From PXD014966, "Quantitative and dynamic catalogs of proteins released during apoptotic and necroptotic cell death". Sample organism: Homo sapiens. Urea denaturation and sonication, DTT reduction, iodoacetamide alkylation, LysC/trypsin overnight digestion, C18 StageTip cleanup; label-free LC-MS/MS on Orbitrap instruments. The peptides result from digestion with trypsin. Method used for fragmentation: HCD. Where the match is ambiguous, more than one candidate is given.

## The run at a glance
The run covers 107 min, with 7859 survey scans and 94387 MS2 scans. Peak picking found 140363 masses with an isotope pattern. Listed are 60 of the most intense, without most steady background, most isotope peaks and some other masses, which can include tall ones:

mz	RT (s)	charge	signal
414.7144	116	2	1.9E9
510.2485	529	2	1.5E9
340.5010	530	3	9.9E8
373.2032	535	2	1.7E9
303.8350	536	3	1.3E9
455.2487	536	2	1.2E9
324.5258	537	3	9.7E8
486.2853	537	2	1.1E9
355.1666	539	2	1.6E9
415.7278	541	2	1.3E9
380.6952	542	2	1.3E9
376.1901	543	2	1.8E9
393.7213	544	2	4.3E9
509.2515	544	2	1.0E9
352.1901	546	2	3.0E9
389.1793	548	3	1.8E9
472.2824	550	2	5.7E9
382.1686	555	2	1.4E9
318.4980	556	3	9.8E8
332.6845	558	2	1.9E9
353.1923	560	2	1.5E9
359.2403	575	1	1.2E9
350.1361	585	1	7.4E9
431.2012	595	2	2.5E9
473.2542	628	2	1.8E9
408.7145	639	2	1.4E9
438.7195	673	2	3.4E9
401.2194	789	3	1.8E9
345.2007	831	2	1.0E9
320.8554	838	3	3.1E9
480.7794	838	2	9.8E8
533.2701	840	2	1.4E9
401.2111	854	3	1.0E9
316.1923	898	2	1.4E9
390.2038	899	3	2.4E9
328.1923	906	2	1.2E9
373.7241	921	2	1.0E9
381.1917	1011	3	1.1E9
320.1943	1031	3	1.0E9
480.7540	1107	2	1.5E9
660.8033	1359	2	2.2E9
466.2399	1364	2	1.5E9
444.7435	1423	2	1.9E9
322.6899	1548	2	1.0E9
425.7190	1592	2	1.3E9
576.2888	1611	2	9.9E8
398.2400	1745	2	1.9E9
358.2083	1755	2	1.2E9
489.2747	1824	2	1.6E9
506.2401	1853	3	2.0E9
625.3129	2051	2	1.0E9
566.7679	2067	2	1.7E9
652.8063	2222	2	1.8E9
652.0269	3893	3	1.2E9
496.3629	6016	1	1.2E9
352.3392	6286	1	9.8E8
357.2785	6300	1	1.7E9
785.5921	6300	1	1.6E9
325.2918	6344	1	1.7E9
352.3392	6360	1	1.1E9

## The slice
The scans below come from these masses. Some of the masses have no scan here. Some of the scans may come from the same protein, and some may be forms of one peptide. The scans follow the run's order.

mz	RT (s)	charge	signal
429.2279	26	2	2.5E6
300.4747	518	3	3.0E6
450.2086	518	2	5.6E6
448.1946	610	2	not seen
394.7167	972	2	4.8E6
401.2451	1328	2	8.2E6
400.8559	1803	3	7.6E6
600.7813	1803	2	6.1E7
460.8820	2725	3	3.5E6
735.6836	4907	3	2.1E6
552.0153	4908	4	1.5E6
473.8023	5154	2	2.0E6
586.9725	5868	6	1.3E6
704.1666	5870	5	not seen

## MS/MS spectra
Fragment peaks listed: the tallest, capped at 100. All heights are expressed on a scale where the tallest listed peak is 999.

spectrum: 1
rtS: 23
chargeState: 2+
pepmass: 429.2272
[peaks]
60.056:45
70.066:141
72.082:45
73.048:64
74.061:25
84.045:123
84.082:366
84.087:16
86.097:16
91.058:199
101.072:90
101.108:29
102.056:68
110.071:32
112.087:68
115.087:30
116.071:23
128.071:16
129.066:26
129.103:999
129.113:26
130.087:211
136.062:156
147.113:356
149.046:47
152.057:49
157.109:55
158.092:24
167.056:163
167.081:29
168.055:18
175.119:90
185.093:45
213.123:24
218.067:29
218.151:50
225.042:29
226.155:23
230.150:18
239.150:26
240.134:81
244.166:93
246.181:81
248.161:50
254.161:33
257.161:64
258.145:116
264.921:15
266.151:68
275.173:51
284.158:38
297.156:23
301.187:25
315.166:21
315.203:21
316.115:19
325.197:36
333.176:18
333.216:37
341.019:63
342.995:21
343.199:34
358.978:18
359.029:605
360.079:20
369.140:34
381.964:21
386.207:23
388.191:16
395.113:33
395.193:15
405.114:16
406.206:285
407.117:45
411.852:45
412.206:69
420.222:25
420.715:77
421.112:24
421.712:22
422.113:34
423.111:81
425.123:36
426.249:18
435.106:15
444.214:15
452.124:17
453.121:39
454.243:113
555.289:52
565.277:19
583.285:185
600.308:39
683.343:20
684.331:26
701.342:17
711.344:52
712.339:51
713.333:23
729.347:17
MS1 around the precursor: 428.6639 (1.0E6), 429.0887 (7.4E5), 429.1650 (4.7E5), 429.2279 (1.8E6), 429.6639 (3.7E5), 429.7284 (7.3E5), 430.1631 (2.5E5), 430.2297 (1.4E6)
Putative peptide: RPAEEQK (near certain)
Assigned peaks: 70.066 imm. P; 84.045 imm. E-H2O; 84.082 imm. K-NH3; 101.072 imm. Q; 101.108 imm. K; 102.056 imm. E; 112.087 imm. R-NH3; 129.103 y1-H2O; 129.113 a1; 130.087 y1-NH3; 147.113 y1; 254.161 b2; 257.161 y2-H2O; 258.145 y2-NH3; 275.173 y2; 325.197 b3; 386.207 y3-H2O; 420.222 prec-H2O++; 420.715 prec-NH3++; 426.249 a4; 454.243 b4; 555.289 a5; 565.277 b5-H2O; 583.285 b5; 683.343 y6-H2O; 701.342 y6; 711.344 b6

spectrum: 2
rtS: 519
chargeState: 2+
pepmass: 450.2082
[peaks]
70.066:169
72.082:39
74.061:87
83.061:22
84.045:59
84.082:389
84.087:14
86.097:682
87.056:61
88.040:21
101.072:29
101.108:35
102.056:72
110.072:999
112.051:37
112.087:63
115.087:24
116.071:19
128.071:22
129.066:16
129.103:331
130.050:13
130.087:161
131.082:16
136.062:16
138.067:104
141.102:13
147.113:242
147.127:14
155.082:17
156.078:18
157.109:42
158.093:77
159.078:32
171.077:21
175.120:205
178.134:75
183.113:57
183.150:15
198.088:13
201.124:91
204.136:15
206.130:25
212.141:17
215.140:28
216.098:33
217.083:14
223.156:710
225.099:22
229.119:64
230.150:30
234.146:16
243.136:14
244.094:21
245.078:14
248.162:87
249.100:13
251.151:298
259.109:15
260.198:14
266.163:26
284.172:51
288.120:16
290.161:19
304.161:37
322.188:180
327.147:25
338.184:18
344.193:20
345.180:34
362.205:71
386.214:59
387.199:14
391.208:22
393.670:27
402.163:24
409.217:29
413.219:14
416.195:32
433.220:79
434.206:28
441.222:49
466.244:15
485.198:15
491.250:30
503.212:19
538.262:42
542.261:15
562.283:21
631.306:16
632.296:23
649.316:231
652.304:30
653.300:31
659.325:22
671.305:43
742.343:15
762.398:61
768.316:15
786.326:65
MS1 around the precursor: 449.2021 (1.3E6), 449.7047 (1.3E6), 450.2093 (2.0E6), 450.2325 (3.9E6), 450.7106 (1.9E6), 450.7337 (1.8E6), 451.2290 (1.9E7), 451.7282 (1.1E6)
Putative peptide: LDEEEHK (near certain)
Assigned peaks: 84.045 imm. E-H2O; 84.082 imm. K-NH3; 86.097 imm. L/I; 88.040 imm. D; 101.108 imm. K; 102.056 imm. E; 110.072 imm. H; 129.103 y1-H2O; 130.087 y1-NH3; 147.113 y1; 201.124 a2; 229.119 b2; 266.163 y2-H2O; 284.172 y2; 327.147 y5-H2O++; 393.670 y6++; 413.219 y3; 542.261 y4; 653.300 y5-H2O; 671.305 y5; 768.316 y6-H2O; 786.326 y6

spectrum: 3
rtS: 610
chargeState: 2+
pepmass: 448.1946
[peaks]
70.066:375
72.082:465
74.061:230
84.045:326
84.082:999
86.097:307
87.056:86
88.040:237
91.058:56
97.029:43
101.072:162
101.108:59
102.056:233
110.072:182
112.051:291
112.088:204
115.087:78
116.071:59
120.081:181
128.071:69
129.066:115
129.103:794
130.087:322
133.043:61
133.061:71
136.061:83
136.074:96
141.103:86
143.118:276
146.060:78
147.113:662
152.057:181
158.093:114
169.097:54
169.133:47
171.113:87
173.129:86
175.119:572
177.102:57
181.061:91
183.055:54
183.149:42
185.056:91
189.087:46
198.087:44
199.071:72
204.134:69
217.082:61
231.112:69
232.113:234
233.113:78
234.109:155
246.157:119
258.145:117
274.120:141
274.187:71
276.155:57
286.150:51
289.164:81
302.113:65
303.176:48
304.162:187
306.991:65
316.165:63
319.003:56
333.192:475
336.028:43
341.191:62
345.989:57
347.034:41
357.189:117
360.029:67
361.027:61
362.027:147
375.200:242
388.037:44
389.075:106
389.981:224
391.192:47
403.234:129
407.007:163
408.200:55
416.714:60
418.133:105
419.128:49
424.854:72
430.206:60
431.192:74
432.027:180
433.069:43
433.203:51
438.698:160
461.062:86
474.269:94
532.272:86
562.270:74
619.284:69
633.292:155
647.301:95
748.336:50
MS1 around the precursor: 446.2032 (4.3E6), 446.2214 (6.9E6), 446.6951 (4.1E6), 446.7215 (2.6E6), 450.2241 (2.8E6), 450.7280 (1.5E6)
Putative peptide: M(+15.99)TDEVER (very likely)
Assigned peaks: 72.082 imm. V; 74.061 imm. T; 84.045 imm. E-H2O; 88.040 imm. D; 102.056 imm. E; 112.088 imm. R-NH3; 158.093 y1-NH3; 175.119 y1; 286.150 y2-H2O; 304.162 y2; 403.234 y3; 532.272 y4; 647.301 y5

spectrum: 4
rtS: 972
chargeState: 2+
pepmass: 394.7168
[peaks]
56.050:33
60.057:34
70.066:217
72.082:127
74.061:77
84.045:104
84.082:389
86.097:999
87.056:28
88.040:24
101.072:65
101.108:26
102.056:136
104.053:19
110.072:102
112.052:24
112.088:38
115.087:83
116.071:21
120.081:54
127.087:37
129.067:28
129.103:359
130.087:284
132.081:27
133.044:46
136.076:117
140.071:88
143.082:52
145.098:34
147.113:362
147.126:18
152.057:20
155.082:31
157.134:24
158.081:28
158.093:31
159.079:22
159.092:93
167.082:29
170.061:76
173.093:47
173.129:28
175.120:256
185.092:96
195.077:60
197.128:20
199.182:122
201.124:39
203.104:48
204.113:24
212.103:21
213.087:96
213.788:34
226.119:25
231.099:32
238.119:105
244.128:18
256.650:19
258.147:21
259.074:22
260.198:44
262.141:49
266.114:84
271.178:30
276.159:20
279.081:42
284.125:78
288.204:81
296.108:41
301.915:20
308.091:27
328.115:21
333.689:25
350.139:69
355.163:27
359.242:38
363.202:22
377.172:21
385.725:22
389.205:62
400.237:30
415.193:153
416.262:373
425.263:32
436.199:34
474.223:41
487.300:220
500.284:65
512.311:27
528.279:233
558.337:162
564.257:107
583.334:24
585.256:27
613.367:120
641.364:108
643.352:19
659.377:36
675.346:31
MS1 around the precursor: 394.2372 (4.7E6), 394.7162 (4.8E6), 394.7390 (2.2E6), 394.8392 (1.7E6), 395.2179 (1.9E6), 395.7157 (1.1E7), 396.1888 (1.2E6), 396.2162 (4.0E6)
Putative peptide: ETAAGALR (near certain)
Assigned peaks: 74.061 imm. T; 84.045 imm. E-H2O; 86.097 imm. L/I; 102.056 a1; 112.088 imm. R-NH3; 158.093 y1-NH3; 175.120 y1; 203.104 a2; 213.087 b2-H2O; 226.119 int. TAA-H2O; 231.099 b2; 244.128 int. TAA; 271.178 y2-NH3; 284.125 b3-H2O; 288.204 y2; 355.163 b4-H2O; 359.242 y3; 416.262 y4; 487.300 y5; 558.337 y6

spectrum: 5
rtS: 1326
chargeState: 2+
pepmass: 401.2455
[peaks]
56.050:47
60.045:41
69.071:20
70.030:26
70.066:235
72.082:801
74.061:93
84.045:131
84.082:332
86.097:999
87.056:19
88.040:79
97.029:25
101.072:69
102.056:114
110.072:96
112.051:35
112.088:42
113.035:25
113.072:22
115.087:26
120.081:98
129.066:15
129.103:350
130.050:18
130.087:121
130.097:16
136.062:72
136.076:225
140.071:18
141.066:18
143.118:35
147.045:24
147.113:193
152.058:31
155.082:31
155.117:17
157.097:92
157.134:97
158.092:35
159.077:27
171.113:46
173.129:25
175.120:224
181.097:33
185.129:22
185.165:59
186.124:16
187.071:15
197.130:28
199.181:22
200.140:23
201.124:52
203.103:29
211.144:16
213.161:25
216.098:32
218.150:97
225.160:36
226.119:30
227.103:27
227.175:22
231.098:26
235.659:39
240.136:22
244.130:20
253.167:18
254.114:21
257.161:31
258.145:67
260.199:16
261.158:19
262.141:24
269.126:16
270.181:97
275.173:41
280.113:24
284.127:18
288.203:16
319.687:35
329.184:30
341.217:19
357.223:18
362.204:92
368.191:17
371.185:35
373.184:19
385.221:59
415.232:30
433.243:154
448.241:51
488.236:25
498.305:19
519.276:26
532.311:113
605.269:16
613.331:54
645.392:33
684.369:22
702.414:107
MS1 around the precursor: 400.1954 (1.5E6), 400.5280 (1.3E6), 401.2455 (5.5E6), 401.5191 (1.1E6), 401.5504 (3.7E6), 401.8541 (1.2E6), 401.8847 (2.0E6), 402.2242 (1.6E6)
Putative peptide: VGLVASQK (near certain)
Assigned peaks: 60.045 imm. S; 72.082 imm. V; 84.045 imm. Q-NH3; 84.082 imm. K-NH3; 86.097 imm. L/I; 101.072 imm. Q; 129.103 a2; 130.087 y1-NH3; 141.066 int. AS-H2O; 143.118 int. GL-CO; 147.113 y1; 157.097 b2; 159.077 int. AS; 171.113 int. GL; 185.165 int. LV-CO; 213.161 int. LV; 216.098 int. SQ; 257.161 y2-H2O; 258.145 y2-NH3; 270.181 b3; 275.173 y2; 341.217 int. GLVA; 362.204 y3; 415.232 y4-H2O; 433.243 y4; 532.311 y5; 645.392 y6; 702.414 y7

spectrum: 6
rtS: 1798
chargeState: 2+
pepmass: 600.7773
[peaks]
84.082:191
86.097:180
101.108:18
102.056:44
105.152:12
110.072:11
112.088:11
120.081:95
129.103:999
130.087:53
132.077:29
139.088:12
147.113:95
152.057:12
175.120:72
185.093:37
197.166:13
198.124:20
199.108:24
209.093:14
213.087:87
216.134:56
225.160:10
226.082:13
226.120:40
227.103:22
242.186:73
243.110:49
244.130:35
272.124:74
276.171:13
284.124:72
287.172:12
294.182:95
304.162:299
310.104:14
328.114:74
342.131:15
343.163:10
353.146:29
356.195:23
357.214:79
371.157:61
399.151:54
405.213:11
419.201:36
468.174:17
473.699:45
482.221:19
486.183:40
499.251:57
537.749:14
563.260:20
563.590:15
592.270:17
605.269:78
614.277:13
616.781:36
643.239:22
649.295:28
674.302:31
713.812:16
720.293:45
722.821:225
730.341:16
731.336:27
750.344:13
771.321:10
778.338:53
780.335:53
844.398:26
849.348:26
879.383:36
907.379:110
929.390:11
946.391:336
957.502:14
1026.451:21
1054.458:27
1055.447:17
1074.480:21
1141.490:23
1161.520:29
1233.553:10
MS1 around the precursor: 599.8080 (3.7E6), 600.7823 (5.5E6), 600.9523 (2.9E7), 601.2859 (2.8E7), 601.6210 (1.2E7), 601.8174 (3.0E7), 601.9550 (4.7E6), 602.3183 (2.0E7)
Putative peptide: RFDTEEEFK (very likely)
Assigned peaks: 84.082 imm. K-NH3; 101.108 imm. K; 102.056 imm. E; 112.088 imm. R-NH3; 120.081 imm. F; 129.103 y1-H2O; 130.087 y1-NH3; 147.113 y1; 276.171 y2-H2O; 294.182 y2; 405.213 y3-H2O; 419.201 b3; 592.270 prec-NH3++; 649.295 b5; 750.344 a6; 778.338 b6; 879.383 y7-H2O; 907.379 b7; 1026.451 y8-H2O; 1054.458 b8
Probably co-isolated: IKDPDASKPEDWDER [z=3] - 175.120 y1; 242.186 b2; 304.162 y2; 357.214 b3; 605.269 y4; 720.293 y5; 946.391 y7; 1074.480 y8; 1161.520 y9

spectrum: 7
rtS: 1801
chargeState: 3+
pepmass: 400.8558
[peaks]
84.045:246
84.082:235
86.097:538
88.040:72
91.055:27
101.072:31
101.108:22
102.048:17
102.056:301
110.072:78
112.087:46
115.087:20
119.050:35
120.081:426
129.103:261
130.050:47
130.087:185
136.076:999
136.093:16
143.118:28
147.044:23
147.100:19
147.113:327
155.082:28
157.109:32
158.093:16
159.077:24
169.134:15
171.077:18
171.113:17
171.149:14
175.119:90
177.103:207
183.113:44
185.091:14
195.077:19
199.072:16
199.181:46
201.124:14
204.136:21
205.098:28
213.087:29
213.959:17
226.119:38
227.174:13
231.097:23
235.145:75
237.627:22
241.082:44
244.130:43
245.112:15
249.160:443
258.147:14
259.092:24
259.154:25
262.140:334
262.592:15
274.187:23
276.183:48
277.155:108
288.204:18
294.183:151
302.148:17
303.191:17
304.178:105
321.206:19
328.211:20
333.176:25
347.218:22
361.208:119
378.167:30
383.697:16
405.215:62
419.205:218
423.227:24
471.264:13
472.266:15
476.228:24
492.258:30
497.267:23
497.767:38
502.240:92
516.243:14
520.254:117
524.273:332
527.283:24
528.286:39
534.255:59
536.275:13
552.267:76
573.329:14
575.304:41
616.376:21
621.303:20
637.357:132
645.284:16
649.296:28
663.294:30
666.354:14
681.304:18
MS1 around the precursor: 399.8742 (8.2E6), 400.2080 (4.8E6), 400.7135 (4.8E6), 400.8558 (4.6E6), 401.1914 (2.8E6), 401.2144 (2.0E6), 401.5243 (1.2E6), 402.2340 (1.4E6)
Same neutral mass as scan 6, at another charge and at about the same time. Shared peaks include that scan's b3, b5, y1 and y2.
Putative peptide: RFDTEEEFK (near certain)
Assigned peaks: 84.045 imm. E-H2O; 84.082 imm. K-NH3; 88.040 imm. D; 101.108 imm. K; 102.056 imm. E; 112.087 imm. R-NH3; 120.081 imm. F; 129.103 y1-H2O; 130.087 y1-NH3; 147.113 y1; 276.183 a2; 277.155 y2-NH3; 294.183 y2; 304.178 b2; 405.215 y3-H2O; 419.205 b3; 423.227 y3; 492.258 a4; 502.240 b4-H2O; 520.254 b4; 534.255 y4-H2O; 552.267 y4; 621.303 a5; 649.296 b5

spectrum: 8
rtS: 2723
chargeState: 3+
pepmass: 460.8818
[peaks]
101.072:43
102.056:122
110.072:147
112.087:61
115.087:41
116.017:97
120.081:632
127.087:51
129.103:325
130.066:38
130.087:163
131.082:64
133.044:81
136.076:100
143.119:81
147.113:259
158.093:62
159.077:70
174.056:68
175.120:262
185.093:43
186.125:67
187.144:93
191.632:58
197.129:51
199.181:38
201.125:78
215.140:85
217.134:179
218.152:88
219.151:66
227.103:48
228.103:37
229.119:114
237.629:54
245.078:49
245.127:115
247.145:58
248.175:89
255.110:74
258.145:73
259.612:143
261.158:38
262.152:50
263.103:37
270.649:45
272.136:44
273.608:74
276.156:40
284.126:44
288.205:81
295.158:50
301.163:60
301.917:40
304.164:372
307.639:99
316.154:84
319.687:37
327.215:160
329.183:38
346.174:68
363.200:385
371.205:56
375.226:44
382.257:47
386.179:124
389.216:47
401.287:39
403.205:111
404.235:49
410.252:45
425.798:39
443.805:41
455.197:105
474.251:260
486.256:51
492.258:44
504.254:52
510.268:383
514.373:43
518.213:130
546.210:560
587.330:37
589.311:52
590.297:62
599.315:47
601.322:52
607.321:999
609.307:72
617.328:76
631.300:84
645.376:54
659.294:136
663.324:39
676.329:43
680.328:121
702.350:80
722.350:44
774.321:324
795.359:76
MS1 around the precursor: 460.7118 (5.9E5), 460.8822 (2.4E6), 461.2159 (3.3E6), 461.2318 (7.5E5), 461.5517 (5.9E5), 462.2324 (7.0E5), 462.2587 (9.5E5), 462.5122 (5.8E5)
Putative peptide: DRNC(+57.02)LDPFTSR (near certain)
Assigned peaks: 112.087 imm. R-NH3; 120.081 imm. F; 133.044 imm. C(cam); 158.093 y1-NH3; 175.120 y1; 201.125 int. LD-CO; 229.119 int. LD; 245.127 y2-NH3; 255.110 b2-NH3; 262.152 y2; 272.136 b2; 273.608 b4++; 295.158 y5-H2O++; 304.164 y5++; 346.174 y3-NH3; 363.200 y3; 386.179 b3; 492.258 y4-H2O; 510.268 y4; 518.213 a4; 546.210 b4; 589.311 y5-H2O; 590.297 y5-NH3; 607.321 y5; 631.300 a5; 659.294 b5; 722.350 y6; 774.321 b6

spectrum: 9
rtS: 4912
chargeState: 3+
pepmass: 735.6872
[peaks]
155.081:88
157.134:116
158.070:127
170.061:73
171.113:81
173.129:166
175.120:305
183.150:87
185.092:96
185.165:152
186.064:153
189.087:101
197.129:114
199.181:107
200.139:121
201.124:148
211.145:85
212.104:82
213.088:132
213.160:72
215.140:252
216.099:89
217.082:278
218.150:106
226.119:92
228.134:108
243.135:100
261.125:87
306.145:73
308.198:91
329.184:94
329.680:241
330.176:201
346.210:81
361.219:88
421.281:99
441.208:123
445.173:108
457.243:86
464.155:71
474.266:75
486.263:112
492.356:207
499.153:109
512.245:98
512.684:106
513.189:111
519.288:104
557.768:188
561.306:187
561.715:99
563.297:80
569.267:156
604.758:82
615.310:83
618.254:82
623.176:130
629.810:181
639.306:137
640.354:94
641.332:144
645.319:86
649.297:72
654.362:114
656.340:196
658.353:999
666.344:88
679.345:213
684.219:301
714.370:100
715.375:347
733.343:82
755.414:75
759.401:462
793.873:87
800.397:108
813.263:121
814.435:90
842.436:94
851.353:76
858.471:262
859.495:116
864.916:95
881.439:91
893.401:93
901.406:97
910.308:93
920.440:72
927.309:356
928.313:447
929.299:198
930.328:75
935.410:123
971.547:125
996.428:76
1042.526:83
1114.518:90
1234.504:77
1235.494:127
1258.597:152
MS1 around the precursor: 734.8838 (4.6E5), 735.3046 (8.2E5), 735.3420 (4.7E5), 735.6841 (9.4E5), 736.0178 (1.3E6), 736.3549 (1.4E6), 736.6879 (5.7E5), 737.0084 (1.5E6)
Putative peptide: AAYPDLENPPLLVTPSQQAK with an iron(III) ion in place of three protons (+52.911 Da); the site is not settled (very likely)
Assigned peaks: 200.139 y2-H2O; 201.124 y2-NH3; 218.150 y2; 306.145 b3; 308.198 int. PPL; 329.184 y3-NH3; 329.680 y6++; 346.210 y3; 421.281 int. PPLL; 441.208 int. PSQQ; 457.243 y4-NH3; 474.266 y4; 512.245 int. PSQQA; 561.306 y5; 641.332 y6-NH3; 658.353 y6; 684.219 b6; 759.401 y7; 813.263 b7; 858.471 y8; 927.309 b8; 971.547 y9; 1234.504 b11

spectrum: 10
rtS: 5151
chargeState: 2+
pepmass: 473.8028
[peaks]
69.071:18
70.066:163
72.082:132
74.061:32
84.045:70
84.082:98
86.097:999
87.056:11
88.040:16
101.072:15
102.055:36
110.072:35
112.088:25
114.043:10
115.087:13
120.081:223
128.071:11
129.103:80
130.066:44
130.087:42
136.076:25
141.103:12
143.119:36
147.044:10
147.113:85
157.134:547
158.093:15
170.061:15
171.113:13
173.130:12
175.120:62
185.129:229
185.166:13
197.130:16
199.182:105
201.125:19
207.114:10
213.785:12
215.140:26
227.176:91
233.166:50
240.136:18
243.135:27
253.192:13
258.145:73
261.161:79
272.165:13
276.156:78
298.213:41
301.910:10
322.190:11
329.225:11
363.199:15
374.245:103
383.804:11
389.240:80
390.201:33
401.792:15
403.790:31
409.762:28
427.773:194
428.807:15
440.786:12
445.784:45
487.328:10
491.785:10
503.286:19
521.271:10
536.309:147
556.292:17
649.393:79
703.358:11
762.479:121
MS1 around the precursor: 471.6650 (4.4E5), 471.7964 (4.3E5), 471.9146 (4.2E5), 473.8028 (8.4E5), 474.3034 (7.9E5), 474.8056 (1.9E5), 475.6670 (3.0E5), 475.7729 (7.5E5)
Putative peptide: ALLIFLEK (near certain)
Assigned peaks: 84.045 imm. E-H2O; 84.082 imm. K-NH3; 86.097 imm. L/I; 102.055 imm. E; 120.081 imm. F; 129.103 y1-H2O; 130.087 y1-NH3; 147.113 y1; 157.134 a2; 185.129 b2; 199.182 int. LL-CO; 215.140 int. LE-CO; 227.176 int. LL; 233.166 int. IF-CO; 243.135 int. LE; 258.145 y2-H2O; 261.161 int. IF; 276.156 y2; 298.213 b3; 374.245 int. LIF; 389.240 y3; 390.201 int. FLE; 487.328 int. LLIF; 503.286 int. IFLE; 536.309 y4; 649.393 y5; 762.479 y6

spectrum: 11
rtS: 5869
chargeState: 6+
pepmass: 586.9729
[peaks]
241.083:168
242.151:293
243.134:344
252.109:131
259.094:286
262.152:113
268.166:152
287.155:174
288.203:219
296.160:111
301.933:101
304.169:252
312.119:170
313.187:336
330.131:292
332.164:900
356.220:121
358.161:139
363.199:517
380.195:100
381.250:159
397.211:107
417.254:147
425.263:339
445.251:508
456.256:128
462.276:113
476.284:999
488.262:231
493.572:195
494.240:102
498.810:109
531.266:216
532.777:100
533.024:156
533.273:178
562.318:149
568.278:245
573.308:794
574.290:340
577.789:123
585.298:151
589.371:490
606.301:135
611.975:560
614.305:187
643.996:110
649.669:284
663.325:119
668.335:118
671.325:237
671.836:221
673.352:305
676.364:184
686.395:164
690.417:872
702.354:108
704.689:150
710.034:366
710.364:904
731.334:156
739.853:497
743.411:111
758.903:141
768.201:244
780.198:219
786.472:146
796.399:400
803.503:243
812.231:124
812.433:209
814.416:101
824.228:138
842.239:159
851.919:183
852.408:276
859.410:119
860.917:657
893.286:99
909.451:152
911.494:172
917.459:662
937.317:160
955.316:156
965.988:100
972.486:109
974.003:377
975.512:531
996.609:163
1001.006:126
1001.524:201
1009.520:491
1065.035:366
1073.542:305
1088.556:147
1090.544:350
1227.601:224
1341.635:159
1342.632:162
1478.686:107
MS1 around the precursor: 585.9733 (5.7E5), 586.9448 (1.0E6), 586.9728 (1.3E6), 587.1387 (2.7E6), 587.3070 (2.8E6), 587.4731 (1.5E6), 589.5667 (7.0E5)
Putative peptide: M(+15.99)ALIQLGSVEEAIQALIELHNHDLGENHHLR (near certain)
Assigned peaks: 241.083 int. EE-H2O; 242.151 int. IQ; 243.134 int. IE; 252.109 int. HN; 259.094 int. EE; 268.166 b3-CH4SO; 288.203 y2; 304.169 a3; 312.119 int. EEA-H2O; 313.187 int. AIQ; 330.131 int. EEA; 332.164 b3; 356.220 int. LIE; 358.161 int. VEE; 380.195 int. ELH; 381.250 b4-CH4SO; 417.254 a4; 425.263 y3; 445.251 b4; 488.262 y8++; 493.572 y12+++; 531.266 y13+++; 562.318 y4; 573.308 b5; 611.975 y15+++; 614.305 y10++; 649.669 y16+++; 671.325 y11++; 673.352 y17+++; 676.364 y5; 686.395 b6; 731.334 y12-NH3++; 739.853 y12++; 743.411 b7; 796.399 y13++; 812.433 b8-H2O; 851.919 y14-H2O++; 852.408 y14-NH3++; 860.917 y14++; 911.494 b9-H2O; 917.459 y15++; 974.003 y16++; 975.512 y8; 1001.006 y17-NH3++; 1009.520 y17++; 1065.035 y18-NH3++; 1073.542 y18++; 1090.544 y9; 1227.601 y10; 1341.635 y11; 1342.632 y11 iso1; 1478.686 y12

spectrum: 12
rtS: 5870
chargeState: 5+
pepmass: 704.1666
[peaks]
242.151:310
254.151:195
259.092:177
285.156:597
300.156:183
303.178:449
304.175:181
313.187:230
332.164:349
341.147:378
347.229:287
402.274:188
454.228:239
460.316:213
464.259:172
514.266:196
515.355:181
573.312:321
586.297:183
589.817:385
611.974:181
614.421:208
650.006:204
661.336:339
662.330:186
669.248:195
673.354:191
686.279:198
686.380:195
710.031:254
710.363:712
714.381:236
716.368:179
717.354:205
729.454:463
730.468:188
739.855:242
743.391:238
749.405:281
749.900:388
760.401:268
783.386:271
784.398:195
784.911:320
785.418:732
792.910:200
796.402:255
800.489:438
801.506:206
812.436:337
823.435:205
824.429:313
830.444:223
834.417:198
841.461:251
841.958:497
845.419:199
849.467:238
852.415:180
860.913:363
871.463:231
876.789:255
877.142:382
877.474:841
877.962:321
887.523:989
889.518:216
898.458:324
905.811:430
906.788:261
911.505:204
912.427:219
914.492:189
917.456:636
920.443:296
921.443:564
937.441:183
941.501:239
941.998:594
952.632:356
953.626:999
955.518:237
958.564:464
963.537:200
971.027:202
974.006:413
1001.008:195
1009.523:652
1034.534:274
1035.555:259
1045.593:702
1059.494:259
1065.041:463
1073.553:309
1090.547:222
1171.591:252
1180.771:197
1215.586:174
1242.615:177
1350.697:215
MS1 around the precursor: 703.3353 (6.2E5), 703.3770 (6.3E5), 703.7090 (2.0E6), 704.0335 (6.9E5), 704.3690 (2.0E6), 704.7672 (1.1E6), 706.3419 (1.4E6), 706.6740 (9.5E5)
Same neutral mass as scan 11, at another charge and at about the same time. Recurring here: scan 11's y13++, y14++, y15++, y15+++, y16++, y17++, y17+++ and y18++.
Putative peptide: M(+15.99)ALIQLGSVEEAIQALIELHNHDLGENHHLR (very likely)
Assigned peaks: 300.156 int. LGE; 304.175 a3; 313.187 int. AIQ; 332.164 b3; 573.312 b5; 611.974 y15+++; 662.330 y11-H2O++; 673.354 y17+++; 686.380 b6; 739.855 y12++; 796.402 y13++; 812.436 b8-H2O; 830.444 b8; 852.415 y14-NH3++; 860.913 y14++; 911.505 b9-H2O; 917.456 y15++; 974.006 y16++; 1001.008 y17-NH3++; 1009.523 y17++; 1065.041 y18-NH3++; 1073.553 y18++; 1090.547 y9

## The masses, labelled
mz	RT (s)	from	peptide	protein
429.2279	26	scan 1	RPAEEQK	LMO7
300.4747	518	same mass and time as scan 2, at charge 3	LDEEEHK	KIF15
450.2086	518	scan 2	LDEEEHK	KIF15
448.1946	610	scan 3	M(+15.99)TDEVER	KIF15
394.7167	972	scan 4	ETAAGALR	HEATR3
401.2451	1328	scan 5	VGLVASQK	GBA1
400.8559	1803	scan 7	RFDTEEEFK	RARS1
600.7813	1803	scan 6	RFDTEEEFK	RARS1
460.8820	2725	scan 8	DRNC(+57.02)LDPFTSR	RIC8A
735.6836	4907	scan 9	AAYPDLENPPLLVTPSQQAK plus an iron(III) ion in place of three protons (+52.911 Da), site not determined	RARS1
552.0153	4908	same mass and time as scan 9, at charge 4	AAYPDLENPPLLVTPSQQAK with an iron(III) ion in place of three protons (+52.911 Da) (unlocalised)	RARS1
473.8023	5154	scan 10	ALLIFLEK	RIC8A
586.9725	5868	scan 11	M(+15.99)ALIQLGSVEEAIQALIELHNHDLGENHHLR	PTBP3
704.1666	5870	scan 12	M(+15.99)ALIQLGSVEEAIQALIELHNHDLGENHHLR	PTBP3

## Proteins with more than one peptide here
- Scans 2 and 3: 2 peptides of Kinesin-like protein KIF15 (KIF15, Q9NS87). These scans cover residues 733-739 and 1287-1293 of its 1388 residues.
- Scans 6, 7 and 9: 2 peptides of Arginine--tRNA ligase, cytoplasmic (RARS1, P54136). These scans cover residues 90-109 and 279-287 of its 660 residues.
- Scans 8 and 10: 2 peptides of Chaperone Ric-8A (RIC8A, Q9NPQ8). These scans cover residues 76-86 and 312-319 of its 531 residues.